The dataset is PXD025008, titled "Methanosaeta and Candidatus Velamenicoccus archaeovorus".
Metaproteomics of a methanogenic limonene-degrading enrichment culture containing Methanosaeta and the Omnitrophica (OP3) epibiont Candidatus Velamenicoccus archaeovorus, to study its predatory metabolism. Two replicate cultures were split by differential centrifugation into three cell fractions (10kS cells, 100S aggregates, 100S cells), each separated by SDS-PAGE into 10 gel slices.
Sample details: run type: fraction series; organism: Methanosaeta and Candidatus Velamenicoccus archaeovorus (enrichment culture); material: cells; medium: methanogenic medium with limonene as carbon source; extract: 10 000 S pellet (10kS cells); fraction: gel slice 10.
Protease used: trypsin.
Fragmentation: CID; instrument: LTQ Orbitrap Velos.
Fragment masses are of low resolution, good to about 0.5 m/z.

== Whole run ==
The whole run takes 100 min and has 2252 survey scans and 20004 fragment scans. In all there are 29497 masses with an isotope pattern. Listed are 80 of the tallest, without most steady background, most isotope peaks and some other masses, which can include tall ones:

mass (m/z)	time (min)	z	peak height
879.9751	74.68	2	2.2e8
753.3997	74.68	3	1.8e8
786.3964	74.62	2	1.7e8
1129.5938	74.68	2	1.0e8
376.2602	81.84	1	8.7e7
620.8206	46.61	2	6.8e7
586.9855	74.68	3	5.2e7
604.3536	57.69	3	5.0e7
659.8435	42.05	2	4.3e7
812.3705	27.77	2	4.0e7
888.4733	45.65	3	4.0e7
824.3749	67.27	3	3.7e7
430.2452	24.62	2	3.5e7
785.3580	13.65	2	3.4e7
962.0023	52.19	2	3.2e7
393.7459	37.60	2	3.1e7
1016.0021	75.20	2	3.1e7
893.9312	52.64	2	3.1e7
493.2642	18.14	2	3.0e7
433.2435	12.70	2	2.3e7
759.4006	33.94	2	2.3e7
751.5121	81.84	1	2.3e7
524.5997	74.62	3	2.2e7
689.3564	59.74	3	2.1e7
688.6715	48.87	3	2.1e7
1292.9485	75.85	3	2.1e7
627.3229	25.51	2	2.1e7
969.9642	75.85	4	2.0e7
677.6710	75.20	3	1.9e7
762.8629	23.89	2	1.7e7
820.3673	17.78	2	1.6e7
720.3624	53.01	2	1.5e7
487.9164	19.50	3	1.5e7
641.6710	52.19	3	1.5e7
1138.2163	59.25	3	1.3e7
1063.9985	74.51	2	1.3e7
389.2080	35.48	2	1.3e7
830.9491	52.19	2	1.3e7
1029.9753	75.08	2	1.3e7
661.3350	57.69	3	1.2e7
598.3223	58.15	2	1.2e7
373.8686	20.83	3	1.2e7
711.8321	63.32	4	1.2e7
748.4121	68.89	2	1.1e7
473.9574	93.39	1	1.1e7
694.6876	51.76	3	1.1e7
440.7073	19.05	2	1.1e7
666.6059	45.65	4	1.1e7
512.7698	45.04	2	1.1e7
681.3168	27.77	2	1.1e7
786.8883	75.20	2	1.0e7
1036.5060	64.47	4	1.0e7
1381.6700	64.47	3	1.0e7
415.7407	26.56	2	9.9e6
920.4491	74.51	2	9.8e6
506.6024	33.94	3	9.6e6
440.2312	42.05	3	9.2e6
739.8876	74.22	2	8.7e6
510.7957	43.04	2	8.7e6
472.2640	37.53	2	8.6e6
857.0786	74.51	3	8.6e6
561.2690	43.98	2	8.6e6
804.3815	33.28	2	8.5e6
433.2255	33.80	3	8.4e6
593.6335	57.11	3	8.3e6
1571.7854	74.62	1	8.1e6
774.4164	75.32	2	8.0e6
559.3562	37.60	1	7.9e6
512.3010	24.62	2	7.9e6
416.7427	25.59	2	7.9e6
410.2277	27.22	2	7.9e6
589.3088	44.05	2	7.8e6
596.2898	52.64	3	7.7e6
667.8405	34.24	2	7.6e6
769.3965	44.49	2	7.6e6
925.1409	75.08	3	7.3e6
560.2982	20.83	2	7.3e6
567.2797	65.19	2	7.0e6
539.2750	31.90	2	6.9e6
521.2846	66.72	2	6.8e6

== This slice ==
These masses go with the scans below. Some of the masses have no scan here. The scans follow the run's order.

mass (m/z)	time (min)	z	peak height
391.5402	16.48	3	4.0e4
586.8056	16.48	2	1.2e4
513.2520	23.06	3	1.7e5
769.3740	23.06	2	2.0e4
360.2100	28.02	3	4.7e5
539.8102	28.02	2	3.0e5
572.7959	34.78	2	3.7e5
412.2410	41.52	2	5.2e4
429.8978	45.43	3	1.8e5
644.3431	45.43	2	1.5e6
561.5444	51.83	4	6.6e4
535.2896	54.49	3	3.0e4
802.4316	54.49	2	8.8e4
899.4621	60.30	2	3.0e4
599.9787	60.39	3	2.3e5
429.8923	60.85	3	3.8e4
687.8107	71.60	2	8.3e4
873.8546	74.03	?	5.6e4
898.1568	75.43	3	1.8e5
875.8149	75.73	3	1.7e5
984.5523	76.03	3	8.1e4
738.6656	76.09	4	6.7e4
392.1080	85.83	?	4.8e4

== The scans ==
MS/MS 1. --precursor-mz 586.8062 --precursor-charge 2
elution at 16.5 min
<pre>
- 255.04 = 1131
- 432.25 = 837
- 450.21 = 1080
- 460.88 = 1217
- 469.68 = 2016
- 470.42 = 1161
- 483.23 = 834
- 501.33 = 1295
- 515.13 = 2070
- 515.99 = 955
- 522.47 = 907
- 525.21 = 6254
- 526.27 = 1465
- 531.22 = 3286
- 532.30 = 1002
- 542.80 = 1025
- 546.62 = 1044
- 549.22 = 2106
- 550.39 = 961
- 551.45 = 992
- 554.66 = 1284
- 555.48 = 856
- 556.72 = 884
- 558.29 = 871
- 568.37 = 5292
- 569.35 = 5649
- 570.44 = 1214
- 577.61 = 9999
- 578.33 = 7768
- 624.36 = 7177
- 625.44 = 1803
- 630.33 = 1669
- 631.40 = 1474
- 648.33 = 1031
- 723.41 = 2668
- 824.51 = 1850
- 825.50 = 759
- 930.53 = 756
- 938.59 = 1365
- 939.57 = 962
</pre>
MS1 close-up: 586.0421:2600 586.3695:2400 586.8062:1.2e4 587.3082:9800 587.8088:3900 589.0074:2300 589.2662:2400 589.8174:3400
Proposed sequence: AYNTVVPHSGK
Match confidence: 99%
Could also be: n/a
Peaks accounted for: y5+ at 525.21, y6+ +V at 624.36, y7+ +V at 723.41, y8+ +T at 824.51, y9+ +N at 938.59, y9++ at 469.68, y10++ +Y at 551.45, b4+ at 450.21, b5+ +V at 549.22, b6+ +V at 648.33, b4-H2O+ at 432.25, b5-H2O+ at 531.22, b6-H2O+ at 630.33, precursor-H2O++ at 577.61, y5+ M+1 at 526.27, b5+ M+1 at 550.39, y6+ M+1 at 625.44, y8+ M+1 at 825.50, y9+ M+1 at 939.57

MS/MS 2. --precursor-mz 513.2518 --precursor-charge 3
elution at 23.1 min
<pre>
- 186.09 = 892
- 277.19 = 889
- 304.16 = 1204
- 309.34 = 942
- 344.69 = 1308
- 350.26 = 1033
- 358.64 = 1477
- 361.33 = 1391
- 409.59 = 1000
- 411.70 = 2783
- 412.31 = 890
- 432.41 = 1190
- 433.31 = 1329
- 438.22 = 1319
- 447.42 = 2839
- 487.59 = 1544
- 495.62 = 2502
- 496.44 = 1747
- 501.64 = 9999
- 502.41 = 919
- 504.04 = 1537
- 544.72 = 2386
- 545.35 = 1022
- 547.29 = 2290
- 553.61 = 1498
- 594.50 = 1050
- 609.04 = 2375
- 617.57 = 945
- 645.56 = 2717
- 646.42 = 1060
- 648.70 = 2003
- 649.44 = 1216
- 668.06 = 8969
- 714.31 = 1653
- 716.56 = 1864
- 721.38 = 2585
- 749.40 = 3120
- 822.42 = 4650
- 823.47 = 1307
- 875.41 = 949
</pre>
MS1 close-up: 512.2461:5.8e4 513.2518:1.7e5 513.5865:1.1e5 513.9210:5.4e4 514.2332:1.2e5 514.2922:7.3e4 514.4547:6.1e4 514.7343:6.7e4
Proposed sequence: GKFVNVATC(pam)NEER
Match confidence: 99%
Could also be: n/a
Peaks accounted for: y2+ +ER at 304.16, y3+ +E at 433.31, y4+ +N at 547.29, y5+ +C(pam) at 721.38, y5++ at 361.33, y6+ +T at 822.42, y6++ at 411.70, y7++ +A at 447.42, b4+ at 432.41, b6+ +NV at 645.56, b7+ +A at 716.56, b8++ +T at 409.59, b10++ +C(pam)N at 553.61, y7-H2O+ at 875.41, y10-H2O++ at 594.50, y11-H2O++ at 668.06, b11-H2O++ at 609.04, b6+ M+1 at 646.42, y6+ M+1 at 823.47

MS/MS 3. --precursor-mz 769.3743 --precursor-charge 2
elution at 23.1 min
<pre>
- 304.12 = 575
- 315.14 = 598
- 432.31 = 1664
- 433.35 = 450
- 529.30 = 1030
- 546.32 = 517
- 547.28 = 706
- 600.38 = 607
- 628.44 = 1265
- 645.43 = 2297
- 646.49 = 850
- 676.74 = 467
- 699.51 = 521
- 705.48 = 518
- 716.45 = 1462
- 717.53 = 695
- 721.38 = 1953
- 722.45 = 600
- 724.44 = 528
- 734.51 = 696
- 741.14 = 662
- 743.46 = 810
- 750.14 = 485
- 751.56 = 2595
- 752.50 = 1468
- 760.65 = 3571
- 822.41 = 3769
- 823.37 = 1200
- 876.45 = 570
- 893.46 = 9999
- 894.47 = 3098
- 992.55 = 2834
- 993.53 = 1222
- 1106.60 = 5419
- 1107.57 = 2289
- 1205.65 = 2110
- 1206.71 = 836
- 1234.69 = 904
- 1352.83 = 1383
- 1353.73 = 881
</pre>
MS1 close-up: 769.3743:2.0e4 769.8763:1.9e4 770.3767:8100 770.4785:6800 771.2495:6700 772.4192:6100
The same neutral mass as scan 2, at another charge and at about the same time. Recurring here: that scan's b4+, b6+, b7+, y2+, y4+, y5+ and y6+.
Proposed sequence: GKFVNVATC(pam)NEER
Match confidence: 99%
Could also be: n/a
Peaks accounted for: y2+ +ER at 304.12, y4+ +NE at 547.28, y5+ +C(pam) at 721.38, y6+ +T at 822.41, y7+ +A at 893.46, y8+ +V at 992.55, y9+ +N at 1106.60, y10+ +V at 1205.65, y11+ +F at 1352.83, y12++ +K at 741.14, b4+ at 432.31, b5+ +N at 546.32, b6+ +V at 645.43, b7+ +A at 716.45, b11+ at 1234.69, y7-NH3+ at 876.45, b3-H2O+ at 315.14, b6-NH3+ at 628.44, b7-NH3+ at 699.51, y4-H2O+ or b5-NH3+ at 529.30, precursor-H2O++ at 760.65, b6+ M+1 at 646.49, b7+ M+1 at 717.53, y5+ M+1 at 722.45, y6+ M+1 at 823.37, y7+ M+1 at 894.47, y8+ M+1 at 993.53, y9+ M+1 at 1107.57, y10+ M+1 at 1206.71, y11+ M+1 at 1353.73

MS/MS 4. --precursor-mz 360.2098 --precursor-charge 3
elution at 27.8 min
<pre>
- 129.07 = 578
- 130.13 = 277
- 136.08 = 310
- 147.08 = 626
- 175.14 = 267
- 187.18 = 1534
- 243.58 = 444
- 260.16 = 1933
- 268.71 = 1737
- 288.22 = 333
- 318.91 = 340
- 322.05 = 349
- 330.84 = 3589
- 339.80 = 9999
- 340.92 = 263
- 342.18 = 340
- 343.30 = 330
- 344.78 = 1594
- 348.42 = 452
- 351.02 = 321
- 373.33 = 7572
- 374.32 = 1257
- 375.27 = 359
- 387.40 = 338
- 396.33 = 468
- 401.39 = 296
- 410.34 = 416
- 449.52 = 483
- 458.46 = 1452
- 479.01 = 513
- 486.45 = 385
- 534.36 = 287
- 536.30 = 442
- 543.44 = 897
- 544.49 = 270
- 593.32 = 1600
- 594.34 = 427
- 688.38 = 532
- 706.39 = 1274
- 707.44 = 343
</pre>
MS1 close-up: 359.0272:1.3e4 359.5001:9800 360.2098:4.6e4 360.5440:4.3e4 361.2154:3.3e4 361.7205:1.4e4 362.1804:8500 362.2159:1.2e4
Proposed sequence: YKEDGIILK
Match confidence: 99%
Could also be: n/a
Peaks accounted for: y1+ +K at 147.08, y2+ +L at 260.16, y3+ +I at 373.33, y3++ at 187.18, y4+ +I at 486.45, y5+ +G at 543.44, y8++ +KED at 458.46, b4+ at 536.30, b4++ at 268.71, b5+ +G at 593.32, b6+ +I at 706.39, b7++ +I at 410.34, b6-H2O+ at 688.38, b6-H2O++ at 344.78, y3+ M+1 at 374.32, y5+ M+1 at 544.49, b5+ M+1 at 594.34, b6+ M+1 at 707.44

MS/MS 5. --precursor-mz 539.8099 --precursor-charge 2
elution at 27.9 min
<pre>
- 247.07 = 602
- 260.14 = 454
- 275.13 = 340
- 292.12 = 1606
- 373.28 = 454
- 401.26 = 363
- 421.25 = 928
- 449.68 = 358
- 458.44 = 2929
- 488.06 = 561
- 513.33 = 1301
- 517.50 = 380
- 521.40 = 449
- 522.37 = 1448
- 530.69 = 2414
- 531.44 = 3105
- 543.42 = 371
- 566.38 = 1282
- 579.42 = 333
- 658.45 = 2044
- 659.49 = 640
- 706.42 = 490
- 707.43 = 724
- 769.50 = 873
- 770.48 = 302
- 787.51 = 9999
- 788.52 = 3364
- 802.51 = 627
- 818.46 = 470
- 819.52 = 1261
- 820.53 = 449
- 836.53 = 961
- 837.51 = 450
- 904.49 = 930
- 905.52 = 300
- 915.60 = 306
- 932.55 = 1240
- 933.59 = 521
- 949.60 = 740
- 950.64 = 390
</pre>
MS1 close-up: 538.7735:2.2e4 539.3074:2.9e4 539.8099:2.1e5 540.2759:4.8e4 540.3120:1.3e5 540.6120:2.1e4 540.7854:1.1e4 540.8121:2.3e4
The same neutral mass as scan 4, in a different charge state and at about the same time. The peaks in common include scan 4's b6+, y2+, y3+, y5+ and y8++.
Proposed sequence: YKEDGIILK
Match confidence: 99%
Could also be: n/a
Peaks accounted for: y2+ +LK at 260.14, y3+ +I at 373.28, y5+ +GI at 543.42, y6+ +D at 658.45, y7+ +E at 787.51, y8++ +K at 458.44, b2+ +YK at 292.12, b3+ +E at 421.25, b6+ +DGI at 706.42, b7+ +I at 819.52, b8+ +L at 932.55, y7-H2O+ at 769.50, b2-NH3+ at 275.13, b7-NH3+ at 802.51, precursor-H2O++ at 530.69, y6+ M+1 at 659.49, y7+ M+1 at 788.52, b7+ M+1 at 820.53, b8+ M+1 at 933.59

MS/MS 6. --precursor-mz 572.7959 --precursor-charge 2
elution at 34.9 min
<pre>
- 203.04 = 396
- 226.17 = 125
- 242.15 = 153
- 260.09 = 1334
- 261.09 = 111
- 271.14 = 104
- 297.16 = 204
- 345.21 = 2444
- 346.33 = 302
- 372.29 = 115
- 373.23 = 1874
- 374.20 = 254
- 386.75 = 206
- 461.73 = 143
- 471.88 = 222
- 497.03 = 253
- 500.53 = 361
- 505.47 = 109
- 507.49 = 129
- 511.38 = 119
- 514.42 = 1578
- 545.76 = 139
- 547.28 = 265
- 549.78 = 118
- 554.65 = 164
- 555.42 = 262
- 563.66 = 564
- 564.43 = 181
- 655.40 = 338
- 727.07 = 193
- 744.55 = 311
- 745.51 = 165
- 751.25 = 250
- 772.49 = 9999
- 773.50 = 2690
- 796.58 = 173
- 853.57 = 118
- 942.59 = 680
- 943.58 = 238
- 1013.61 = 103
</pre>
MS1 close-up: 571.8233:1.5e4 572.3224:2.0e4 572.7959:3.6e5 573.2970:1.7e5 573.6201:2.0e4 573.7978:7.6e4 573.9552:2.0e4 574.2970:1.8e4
Proposed sequence: MAGLPKPTGC(pam)V
Match confidence: 99%
Could also be: n/a
Peaks accounted for: y5+ at 547.28, y7+ +PK at 772.49, y7++ at 386.75, y9+ +GL at 942.59, y9++ at 471.88, b2+ +MA at 203.04, b3+ +G at 260.09, b4+ +L at 373.23, b10++ at 514.42, b3-H2O+ at 242.15, a4+ at 345.21, b4+ M+1 at 374.20, y7+ M+1 at 773.50, y9+ M+1 at 943.58

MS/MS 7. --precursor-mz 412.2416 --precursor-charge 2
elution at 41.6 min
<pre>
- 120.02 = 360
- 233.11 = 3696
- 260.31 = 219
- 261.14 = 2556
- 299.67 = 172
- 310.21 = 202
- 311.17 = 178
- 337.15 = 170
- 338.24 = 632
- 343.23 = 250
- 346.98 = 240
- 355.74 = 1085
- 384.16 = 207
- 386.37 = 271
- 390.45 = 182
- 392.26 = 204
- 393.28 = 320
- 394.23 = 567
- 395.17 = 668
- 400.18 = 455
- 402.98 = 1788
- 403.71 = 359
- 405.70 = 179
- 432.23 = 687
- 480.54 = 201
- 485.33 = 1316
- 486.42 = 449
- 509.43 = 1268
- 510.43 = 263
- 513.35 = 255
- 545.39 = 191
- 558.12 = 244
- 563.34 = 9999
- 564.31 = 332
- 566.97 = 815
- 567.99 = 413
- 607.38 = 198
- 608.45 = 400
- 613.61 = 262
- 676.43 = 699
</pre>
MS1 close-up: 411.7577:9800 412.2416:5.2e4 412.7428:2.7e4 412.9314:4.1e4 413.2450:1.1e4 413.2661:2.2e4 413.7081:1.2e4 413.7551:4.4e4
Proposed sequence: FLMTALK
Match confidence: 65%
Could also be: another sequence or form (confidence 35%)
Peaks accounted for: y2+ +LK at 260.31, y4+ +TA at 432.23, y5+ +M at 563.34, y6+ +L at 676.43, b2+ +FL at 261.14, b3+ +M at 392.26, b5+ +TA at 564.31, a2+ at 233.11, precursor-H2O++ at 402.98

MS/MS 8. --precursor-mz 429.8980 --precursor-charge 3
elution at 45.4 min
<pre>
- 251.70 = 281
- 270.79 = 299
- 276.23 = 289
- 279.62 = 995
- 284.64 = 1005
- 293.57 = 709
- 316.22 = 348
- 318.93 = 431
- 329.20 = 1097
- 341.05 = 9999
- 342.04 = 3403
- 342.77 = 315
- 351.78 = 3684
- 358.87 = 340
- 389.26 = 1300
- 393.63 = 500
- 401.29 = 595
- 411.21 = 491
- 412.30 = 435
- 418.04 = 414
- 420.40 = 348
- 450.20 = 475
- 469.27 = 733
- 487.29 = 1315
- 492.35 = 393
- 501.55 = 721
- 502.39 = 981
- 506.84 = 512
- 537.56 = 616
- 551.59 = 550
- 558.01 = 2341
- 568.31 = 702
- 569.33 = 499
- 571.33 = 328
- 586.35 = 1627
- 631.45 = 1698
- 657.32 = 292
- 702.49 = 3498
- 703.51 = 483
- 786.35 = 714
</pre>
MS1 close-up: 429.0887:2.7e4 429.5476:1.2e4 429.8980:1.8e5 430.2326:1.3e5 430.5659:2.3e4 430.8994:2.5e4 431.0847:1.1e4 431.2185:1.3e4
Proposed sequence: ANAETVAEIIEK
Match confidence: 99%
Could also be: n/a
Peaks accounted for: y2+ +EK at 276.23, y3+ +I at 389.26, y4+ +I at 502.39, y4++ at 251.70, y5+ +E at 631.45, y5++ at 316.22, y6+ +A at 702.49, y6++ at 351.78, y7++ +V at 401.29, b5+ at 487.29, b6+ +V at 586.35, b7+ +A at 657.32, b7++ at 329.20, b8+ +E at 786.35, b10++ +II at 506.84, b11++ +E at 571.33, b5-H2O+ at 469.27, b6-H2O+ at 568.31, b6-H2O++ at 284.64, y6+ M+1 at 703.51

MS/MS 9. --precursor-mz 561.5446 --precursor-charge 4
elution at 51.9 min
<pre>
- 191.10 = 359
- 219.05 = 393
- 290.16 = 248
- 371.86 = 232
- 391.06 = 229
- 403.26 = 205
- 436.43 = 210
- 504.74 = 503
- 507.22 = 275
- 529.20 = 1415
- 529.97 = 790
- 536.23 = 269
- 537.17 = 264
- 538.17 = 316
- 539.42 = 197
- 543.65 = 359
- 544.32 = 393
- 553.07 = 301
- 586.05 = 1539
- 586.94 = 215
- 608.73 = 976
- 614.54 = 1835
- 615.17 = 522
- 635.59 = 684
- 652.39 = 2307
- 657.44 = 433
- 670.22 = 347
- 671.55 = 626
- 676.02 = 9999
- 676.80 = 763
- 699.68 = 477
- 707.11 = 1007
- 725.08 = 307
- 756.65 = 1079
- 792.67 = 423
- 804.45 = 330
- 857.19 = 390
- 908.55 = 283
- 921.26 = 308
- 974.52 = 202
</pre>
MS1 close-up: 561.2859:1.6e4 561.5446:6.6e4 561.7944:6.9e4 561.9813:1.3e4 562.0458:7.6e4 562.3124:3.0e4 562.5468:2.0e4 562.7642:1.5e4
Proposed sequence: AFALQEGEQVLWEGRPEKR
Match confidence: 99%
Could also be: n/a
Peaks accounted for: y4+ at 529.20, y6++ +GR at 371.86, y7++ +E at 436.43, y9++ +LW at 586.05, y10++ +V at 635.59, y11++ +Q at 699.68, y13++ +GE at 792.67, y14++ +E at 857.19, y15++ +Q at 921.26, y15+++ at 614.54, y16+++ +L at 652.39, y17+++ +A at 676.02, b2+ +AF at 219.05, b3+ +A at 290.16, b4+ +L at 403.26, b9+ at 974.52, a2+ at 191.10, y15-H2O+++ or y15-NH3+++ at 608.73

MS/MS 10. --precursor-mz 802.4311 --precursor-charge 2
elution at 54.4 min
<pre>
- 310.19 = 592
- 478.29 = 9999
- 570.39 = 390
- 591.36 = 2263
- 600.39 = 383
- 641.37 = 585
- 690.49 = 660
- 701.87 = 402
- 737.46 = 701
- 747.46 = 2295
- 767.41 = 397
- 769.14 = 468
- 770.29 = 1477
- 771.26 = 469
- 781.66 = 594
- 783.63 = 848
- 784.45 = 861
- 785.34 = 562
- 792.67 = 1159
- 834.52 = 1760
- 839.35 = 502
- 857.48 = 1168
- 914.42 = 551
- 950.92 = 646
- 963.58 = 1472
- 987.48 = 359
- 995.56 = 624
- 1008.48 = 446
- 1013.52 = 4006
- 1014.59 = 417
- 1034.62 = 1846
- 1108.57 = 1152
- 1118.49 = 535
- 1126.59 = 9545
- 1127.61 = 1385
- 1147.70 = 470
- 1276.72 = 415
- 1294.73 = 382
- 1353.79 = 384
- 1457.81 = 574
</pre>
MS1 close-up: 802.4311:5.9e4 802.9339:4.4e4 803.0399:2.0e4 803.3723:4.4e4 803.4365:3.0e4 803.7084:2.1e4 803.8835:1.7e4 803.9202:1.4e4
Proposed sequence: EVVELAESGVIPAYK
Match confidence: 99%
Could also be: n/a
Peaks accounted for: y4+ at 478.29, y5+ +I at 591.36, y6+ +V at 690.49, y7+ +G at 747.46, y8+ +S at 834.52, y9+ +E at 963.58, y10+ +A at 1034.62, y11+ +L at 1147.70, b5+ at 570.39, b6+ +A at 641.37, b7+ +E at 770.29, b8+ +S at 857.48, b9+ +G at 914.42, b10+ +V at 1013.52, b11+ +I at 1126.59, b13+ +PA at 1294.73, b8-H2O+ at 839.35, b10-H2O+ at 995.56, b11-H2O+ at 1108.57, b7+ M+1 at 771.26, b10+ M+1 at 1014.59, b11+ M+1 at 1127.61

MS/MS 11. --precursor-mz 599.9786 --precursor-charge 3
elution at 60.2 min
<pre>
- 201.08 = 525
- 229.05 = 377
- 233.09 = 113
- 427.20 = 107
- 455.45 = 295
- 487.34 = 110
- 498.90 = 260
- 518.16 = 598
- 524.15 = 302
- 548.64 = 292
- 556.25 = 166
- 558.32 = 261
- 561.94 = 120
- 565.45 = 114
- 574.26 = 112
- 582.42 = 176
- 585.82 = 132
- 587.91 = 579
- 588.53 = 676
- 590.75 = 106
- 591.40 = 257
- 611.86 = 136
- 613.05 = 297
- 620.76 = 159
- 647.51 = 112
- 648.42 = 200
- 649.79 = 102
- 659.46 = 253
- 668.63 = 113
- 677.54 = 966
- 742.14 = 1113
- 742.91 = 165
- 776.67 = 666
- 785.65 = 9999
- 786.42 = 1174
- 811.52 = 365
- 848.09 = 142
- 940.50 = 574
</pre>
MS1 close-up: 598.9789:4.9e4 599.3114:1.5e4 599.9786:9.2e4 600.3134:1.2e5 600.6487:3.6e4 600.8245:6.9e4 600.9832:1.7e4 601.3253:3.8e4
Proposed sequence: DLSEEEVSHITAVLQK
Match confidence: 99%
Could also be: n/a
Peaks accounted for: y5+ at 558.32, y6+ +T at 659.46, y8++ +HI at 455.45, y9++ +S at 498.90, y10++ +V at 548.64, y11++ +E at 613.05, y12++ +E at 677.54, y13++ +E at 742.14, y14++ +S at 785.65, y14+++ at 524.15, b2+ +DL at 229.05, a2+ at 201.08

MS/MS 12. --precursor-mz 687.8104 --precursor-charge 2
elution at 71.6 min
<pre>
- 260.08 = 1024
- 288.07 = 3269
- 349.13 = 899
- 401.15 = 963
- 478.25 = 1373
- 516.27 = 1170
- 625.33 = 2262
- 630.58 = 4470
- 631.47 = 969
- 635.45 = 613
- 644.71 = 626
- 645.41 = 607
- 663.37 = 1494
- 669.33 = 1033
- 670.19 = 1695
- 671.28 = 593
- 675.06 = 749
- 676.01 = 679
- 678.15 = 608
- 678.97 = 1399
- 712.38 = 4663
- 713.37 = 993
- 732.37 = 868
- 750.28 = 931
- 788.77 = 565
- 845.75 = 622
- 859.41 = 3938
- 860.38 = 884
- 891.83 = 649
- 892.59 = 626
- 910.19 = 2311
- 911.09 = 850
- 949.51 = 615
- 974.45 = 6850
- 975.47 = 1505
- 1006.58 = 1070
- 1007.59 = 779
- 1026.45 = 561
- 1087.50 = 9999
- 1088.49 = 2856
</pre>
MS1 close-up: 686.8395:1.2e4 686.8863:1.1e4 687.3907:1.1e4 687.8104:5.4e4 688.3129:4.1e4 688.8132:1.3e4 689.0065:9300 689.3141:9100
Proposed sequence: TWLDFSFEC(pam)R
Match confidence: 99%
Could also be: n/a
Peaks accounted for: y2+ +C(pam)R at 349.13, y3+ +E at 478.25, y4+ +F at 625.33, y5+ +S at 712.38, y6+ +F at 859.41, y7+ +D at 974.45, y8+ +L at 1087.50, b2+ +TW at 288.07, b3+ +L at 401.15, b4+ +D at 516.27, b5+ +F at 663.37, b6+ +S at 750.28, b8+ +FE at 1026.45, b5-H2O+ at 645.41, b6-H2O+ at 732.37, a2+ at 260.08, a5+ at 635.45, precursor-H2O++ at 678.97, y5+ M+1 at 713.37, y6+ M+1 at 860.38, y7+ M+1 at 975.47, y8+ M+1 at 1088.49

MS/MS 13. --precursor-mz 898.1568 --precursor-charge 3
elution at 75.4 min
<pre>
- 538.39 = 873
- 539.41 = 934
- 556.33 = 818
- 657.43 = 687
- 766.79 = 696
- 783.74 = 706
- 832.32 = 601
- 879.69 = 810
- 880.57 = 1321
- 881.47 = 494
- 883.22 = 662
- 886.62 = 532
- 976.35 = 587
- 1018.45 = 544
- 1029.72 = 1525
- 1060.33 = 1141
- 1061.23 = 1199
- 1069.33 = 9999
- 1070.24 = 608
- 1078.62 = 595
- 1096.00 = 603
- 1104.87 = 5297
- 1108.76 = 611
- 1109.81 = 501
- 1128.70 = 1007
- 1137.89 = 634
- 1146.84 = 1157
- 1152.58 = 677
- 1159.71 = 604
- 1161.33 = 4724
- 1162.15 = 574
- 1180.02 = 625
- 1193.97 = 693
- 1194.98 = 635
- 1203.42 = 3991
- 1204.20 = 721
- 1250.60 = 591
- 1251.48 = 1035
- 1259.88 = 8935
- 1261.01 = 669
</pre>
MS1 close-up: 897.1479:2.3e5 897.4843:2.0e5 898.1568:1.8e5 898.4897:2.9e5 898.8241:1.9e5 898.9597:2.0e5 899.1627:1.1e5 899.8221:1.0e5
Proposed sequence: GNTVLAPGDDIIALTLVENEQQLLR
Match confidence: 90%
Could also be: n/a
Peaks accounted for: y5+ at 657.43, y8+ +ENE at 1029.72, y9+ +V at 1128.70, y19++ at 1069.33, y20++ +A at 1104.87, y21++ +L at 1161.33, b6+ at 556.33, b22++ at 1146.84, b23++ +L at 1203.42, b24++ +L at 1259.88, y19-H2O++ at 1060.33, b6-H2O+ at 538.39, b6-NH3+ at 539.41

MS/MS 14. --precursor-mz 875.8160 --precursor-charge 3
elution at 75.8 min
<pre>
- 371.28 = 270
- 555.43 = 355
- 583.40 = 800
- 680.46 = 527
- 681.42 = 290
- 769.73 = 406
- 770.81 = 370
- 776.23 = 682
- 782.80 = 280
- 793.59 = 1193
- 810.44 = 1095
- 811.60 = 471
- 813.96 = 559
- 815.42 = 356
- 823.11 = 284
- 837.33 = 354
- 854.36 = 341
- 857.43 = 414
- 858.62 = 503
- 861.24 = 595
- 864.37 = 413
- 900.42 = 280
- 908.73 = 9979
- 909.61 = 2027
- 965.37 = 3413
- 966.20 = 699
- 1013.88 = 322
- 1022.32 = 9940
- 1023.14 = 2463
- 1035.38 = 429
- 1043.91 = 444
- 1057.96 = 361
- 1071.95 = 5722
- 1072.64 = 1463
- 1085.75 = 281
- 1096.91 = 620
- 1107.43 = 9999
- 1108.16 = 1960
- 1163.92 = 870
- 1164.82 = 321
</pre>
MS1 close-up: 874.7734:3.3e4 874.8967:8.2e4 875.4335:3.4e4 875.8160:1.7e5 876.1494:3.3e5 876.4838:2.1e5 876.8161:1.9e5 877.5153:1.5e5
Proposed sequence: GELIAVNLPNFVVYTITHTEPGIK
Match confidence: 90%
Could also be: n/a
Peaks accounted for: y16++ at 908.73, y17++ +L at 965.37, y18++ +N at 1022.32, y19++ +V at 1071.95, y20++ +A at 1107.43, y21++ +I at 1163.92, b6+ at 583.40, b8+ +NL at 810.44, b8-NH3+ at 793.59, a6+ at 555.43, b8+ M+1 at 811.60

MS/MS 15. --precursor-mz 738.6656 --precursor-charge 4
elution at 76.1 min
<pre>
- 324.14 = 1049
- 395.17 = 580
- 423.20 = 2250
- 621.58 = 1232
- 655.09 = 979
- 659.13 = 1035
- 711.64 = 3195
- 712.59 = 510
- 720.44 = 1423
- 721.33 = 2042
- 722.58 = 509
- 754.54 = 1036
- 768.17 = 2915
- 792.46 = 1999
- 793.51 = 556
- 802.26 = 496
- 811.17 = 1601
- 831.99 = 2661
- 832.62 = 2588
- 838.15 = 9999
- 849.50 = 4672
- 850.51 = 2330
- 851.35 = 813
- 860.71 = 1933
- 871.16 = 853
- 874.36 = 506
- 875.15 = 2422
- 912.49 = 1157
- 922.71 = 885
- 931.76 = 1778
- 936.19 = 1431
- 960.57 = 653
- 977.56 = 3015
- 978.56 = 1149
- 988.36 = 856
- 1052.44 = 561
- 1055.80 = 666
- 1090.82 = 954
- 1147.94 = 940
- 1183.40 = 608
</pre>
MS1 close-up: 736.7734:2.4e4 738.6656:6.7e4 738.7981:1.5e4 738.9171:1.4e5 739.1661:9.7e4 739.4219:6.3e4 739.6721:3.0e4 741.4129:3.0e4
Proposed sequence: EIVVPTEQAAKDILIQLLQGGDFAALAK
Match confidence: 90%
Could also be: n/a
Peaks accounted for: y8+ at 792.46, y9+ +G at 849.50, y10+ +Q at 977.56, y24+++ at 838.15, y25+++ +V at 871.16, b14++ at 754.54, b15++ +I at 811.17, b16++ +Q at 875.15, b17++ +L at 931.76, b18++ +L at 988.36, b19++ +Q at 1052.44, y10-NH3+ at 960.57, b3-H2O+ at 324.14, b17-H2O++ at 922.71, y8+ M+1 at 793.51, y9+ M+1 at 850.51, y10+ M+1 at 978.56

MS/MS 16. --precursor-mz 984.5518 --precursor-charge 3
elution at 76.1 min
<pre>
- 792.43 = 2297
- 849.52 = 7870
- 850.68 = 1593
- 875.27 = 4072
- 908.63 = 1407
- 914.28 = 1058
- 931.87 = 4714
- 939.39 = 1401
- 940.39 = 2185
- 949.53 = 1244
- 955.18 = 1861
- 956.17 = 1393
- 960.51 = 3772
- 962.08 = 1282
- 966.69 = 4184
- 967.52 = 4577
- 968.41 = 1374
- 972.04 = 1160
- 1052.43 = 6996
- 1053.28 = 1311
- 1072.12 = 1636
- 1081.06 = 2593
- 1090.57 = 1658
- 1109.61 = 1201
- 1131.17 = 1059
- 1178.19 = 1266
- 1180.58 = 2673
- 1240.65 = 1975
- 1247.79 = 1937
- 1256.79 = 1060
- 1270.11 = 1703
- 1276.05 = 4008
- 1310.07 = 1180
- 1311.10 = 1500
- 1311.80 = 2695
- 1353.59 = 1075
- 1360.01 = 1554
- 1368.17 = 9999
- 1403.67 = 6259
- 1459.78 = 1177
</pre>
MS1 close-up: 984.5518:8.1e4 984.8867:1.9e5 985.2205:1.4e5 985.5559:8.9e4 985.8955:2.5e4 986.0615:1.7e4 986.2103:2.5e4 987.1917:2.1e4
Same neutral mass as scan 15, in a different charge state and at about the same time. The peaks in common include scan 15's b16++, b17++, b19++, y8+ and y9+.
Proposed sequence: EIVVPTEQAAKDILIQLLQGGDFAALAK
Match confidence: 90%
Could also be: n/a
Peaks accounted for: y8+ at 792.43, y9+ +G at 849.52, y11+ +LQ at 1090.57, b9+ at 967.52, b16++ at 875.27, b17++ +L at 931.87, b19++ +LQ at 1052.43, b20++ +G at 1081.06, b21++ +G at 1109.61, b23++ +DF at 1240.65, b24++ +A at 1276.05, b25++ +A at 1311.10, b26++ +L at 1368.17, b27++ +A at 1403.67, b9-H2O+ at 949.53, y9+ M+1 at 850.68, b9+ M+1 at 968.41

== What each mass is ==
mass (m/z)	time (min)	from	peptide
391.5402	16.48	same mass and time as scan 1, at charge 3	AYNTVVPHSGK
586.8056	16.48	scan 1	AYNTVVPHSGK
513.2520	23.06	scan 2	GKFVNVATC(pam)NEER
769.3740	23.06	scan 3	GKFVNVATC(pam)NEER
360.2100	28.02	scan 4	YKEDGIILK
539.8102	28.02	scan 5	YKEDGIILK
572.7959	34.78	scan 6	MAGLPKPTGC(pam)V
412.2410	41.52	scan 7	FLMTALK (uncertain)
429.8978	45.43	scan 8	ANAETVAEIIEK
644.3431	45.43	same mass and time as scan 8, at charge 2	ANAETVAEIIEK
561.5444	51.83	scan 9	AFALQEGEQVLWEGRPEKR
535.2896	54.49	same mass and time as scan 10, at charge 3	EVVELAESGVIPAYK
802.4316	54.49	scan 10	EVVELAESGVIPAYK
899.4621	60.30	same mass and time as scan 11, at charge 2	DLSEEEVSHITAVLQK
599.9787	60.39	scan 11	DLSEEEVSHITAVLQK
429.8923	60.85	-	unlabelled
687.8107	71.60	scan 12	TWLDFSFEC(pam)R
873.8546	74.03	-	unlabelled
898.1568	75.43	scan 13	GNTVLAPGDDIIALTLVENEQQLLR
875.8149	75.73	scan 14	GELIAVNLPNFVVYTITHTEPGIK
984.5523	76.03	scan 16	EIVVPTEQAAKDILIQLLQGGDFAALAK
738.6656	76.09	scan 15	EIVVPTEQAAKDILIQLLQGGDFAALAK
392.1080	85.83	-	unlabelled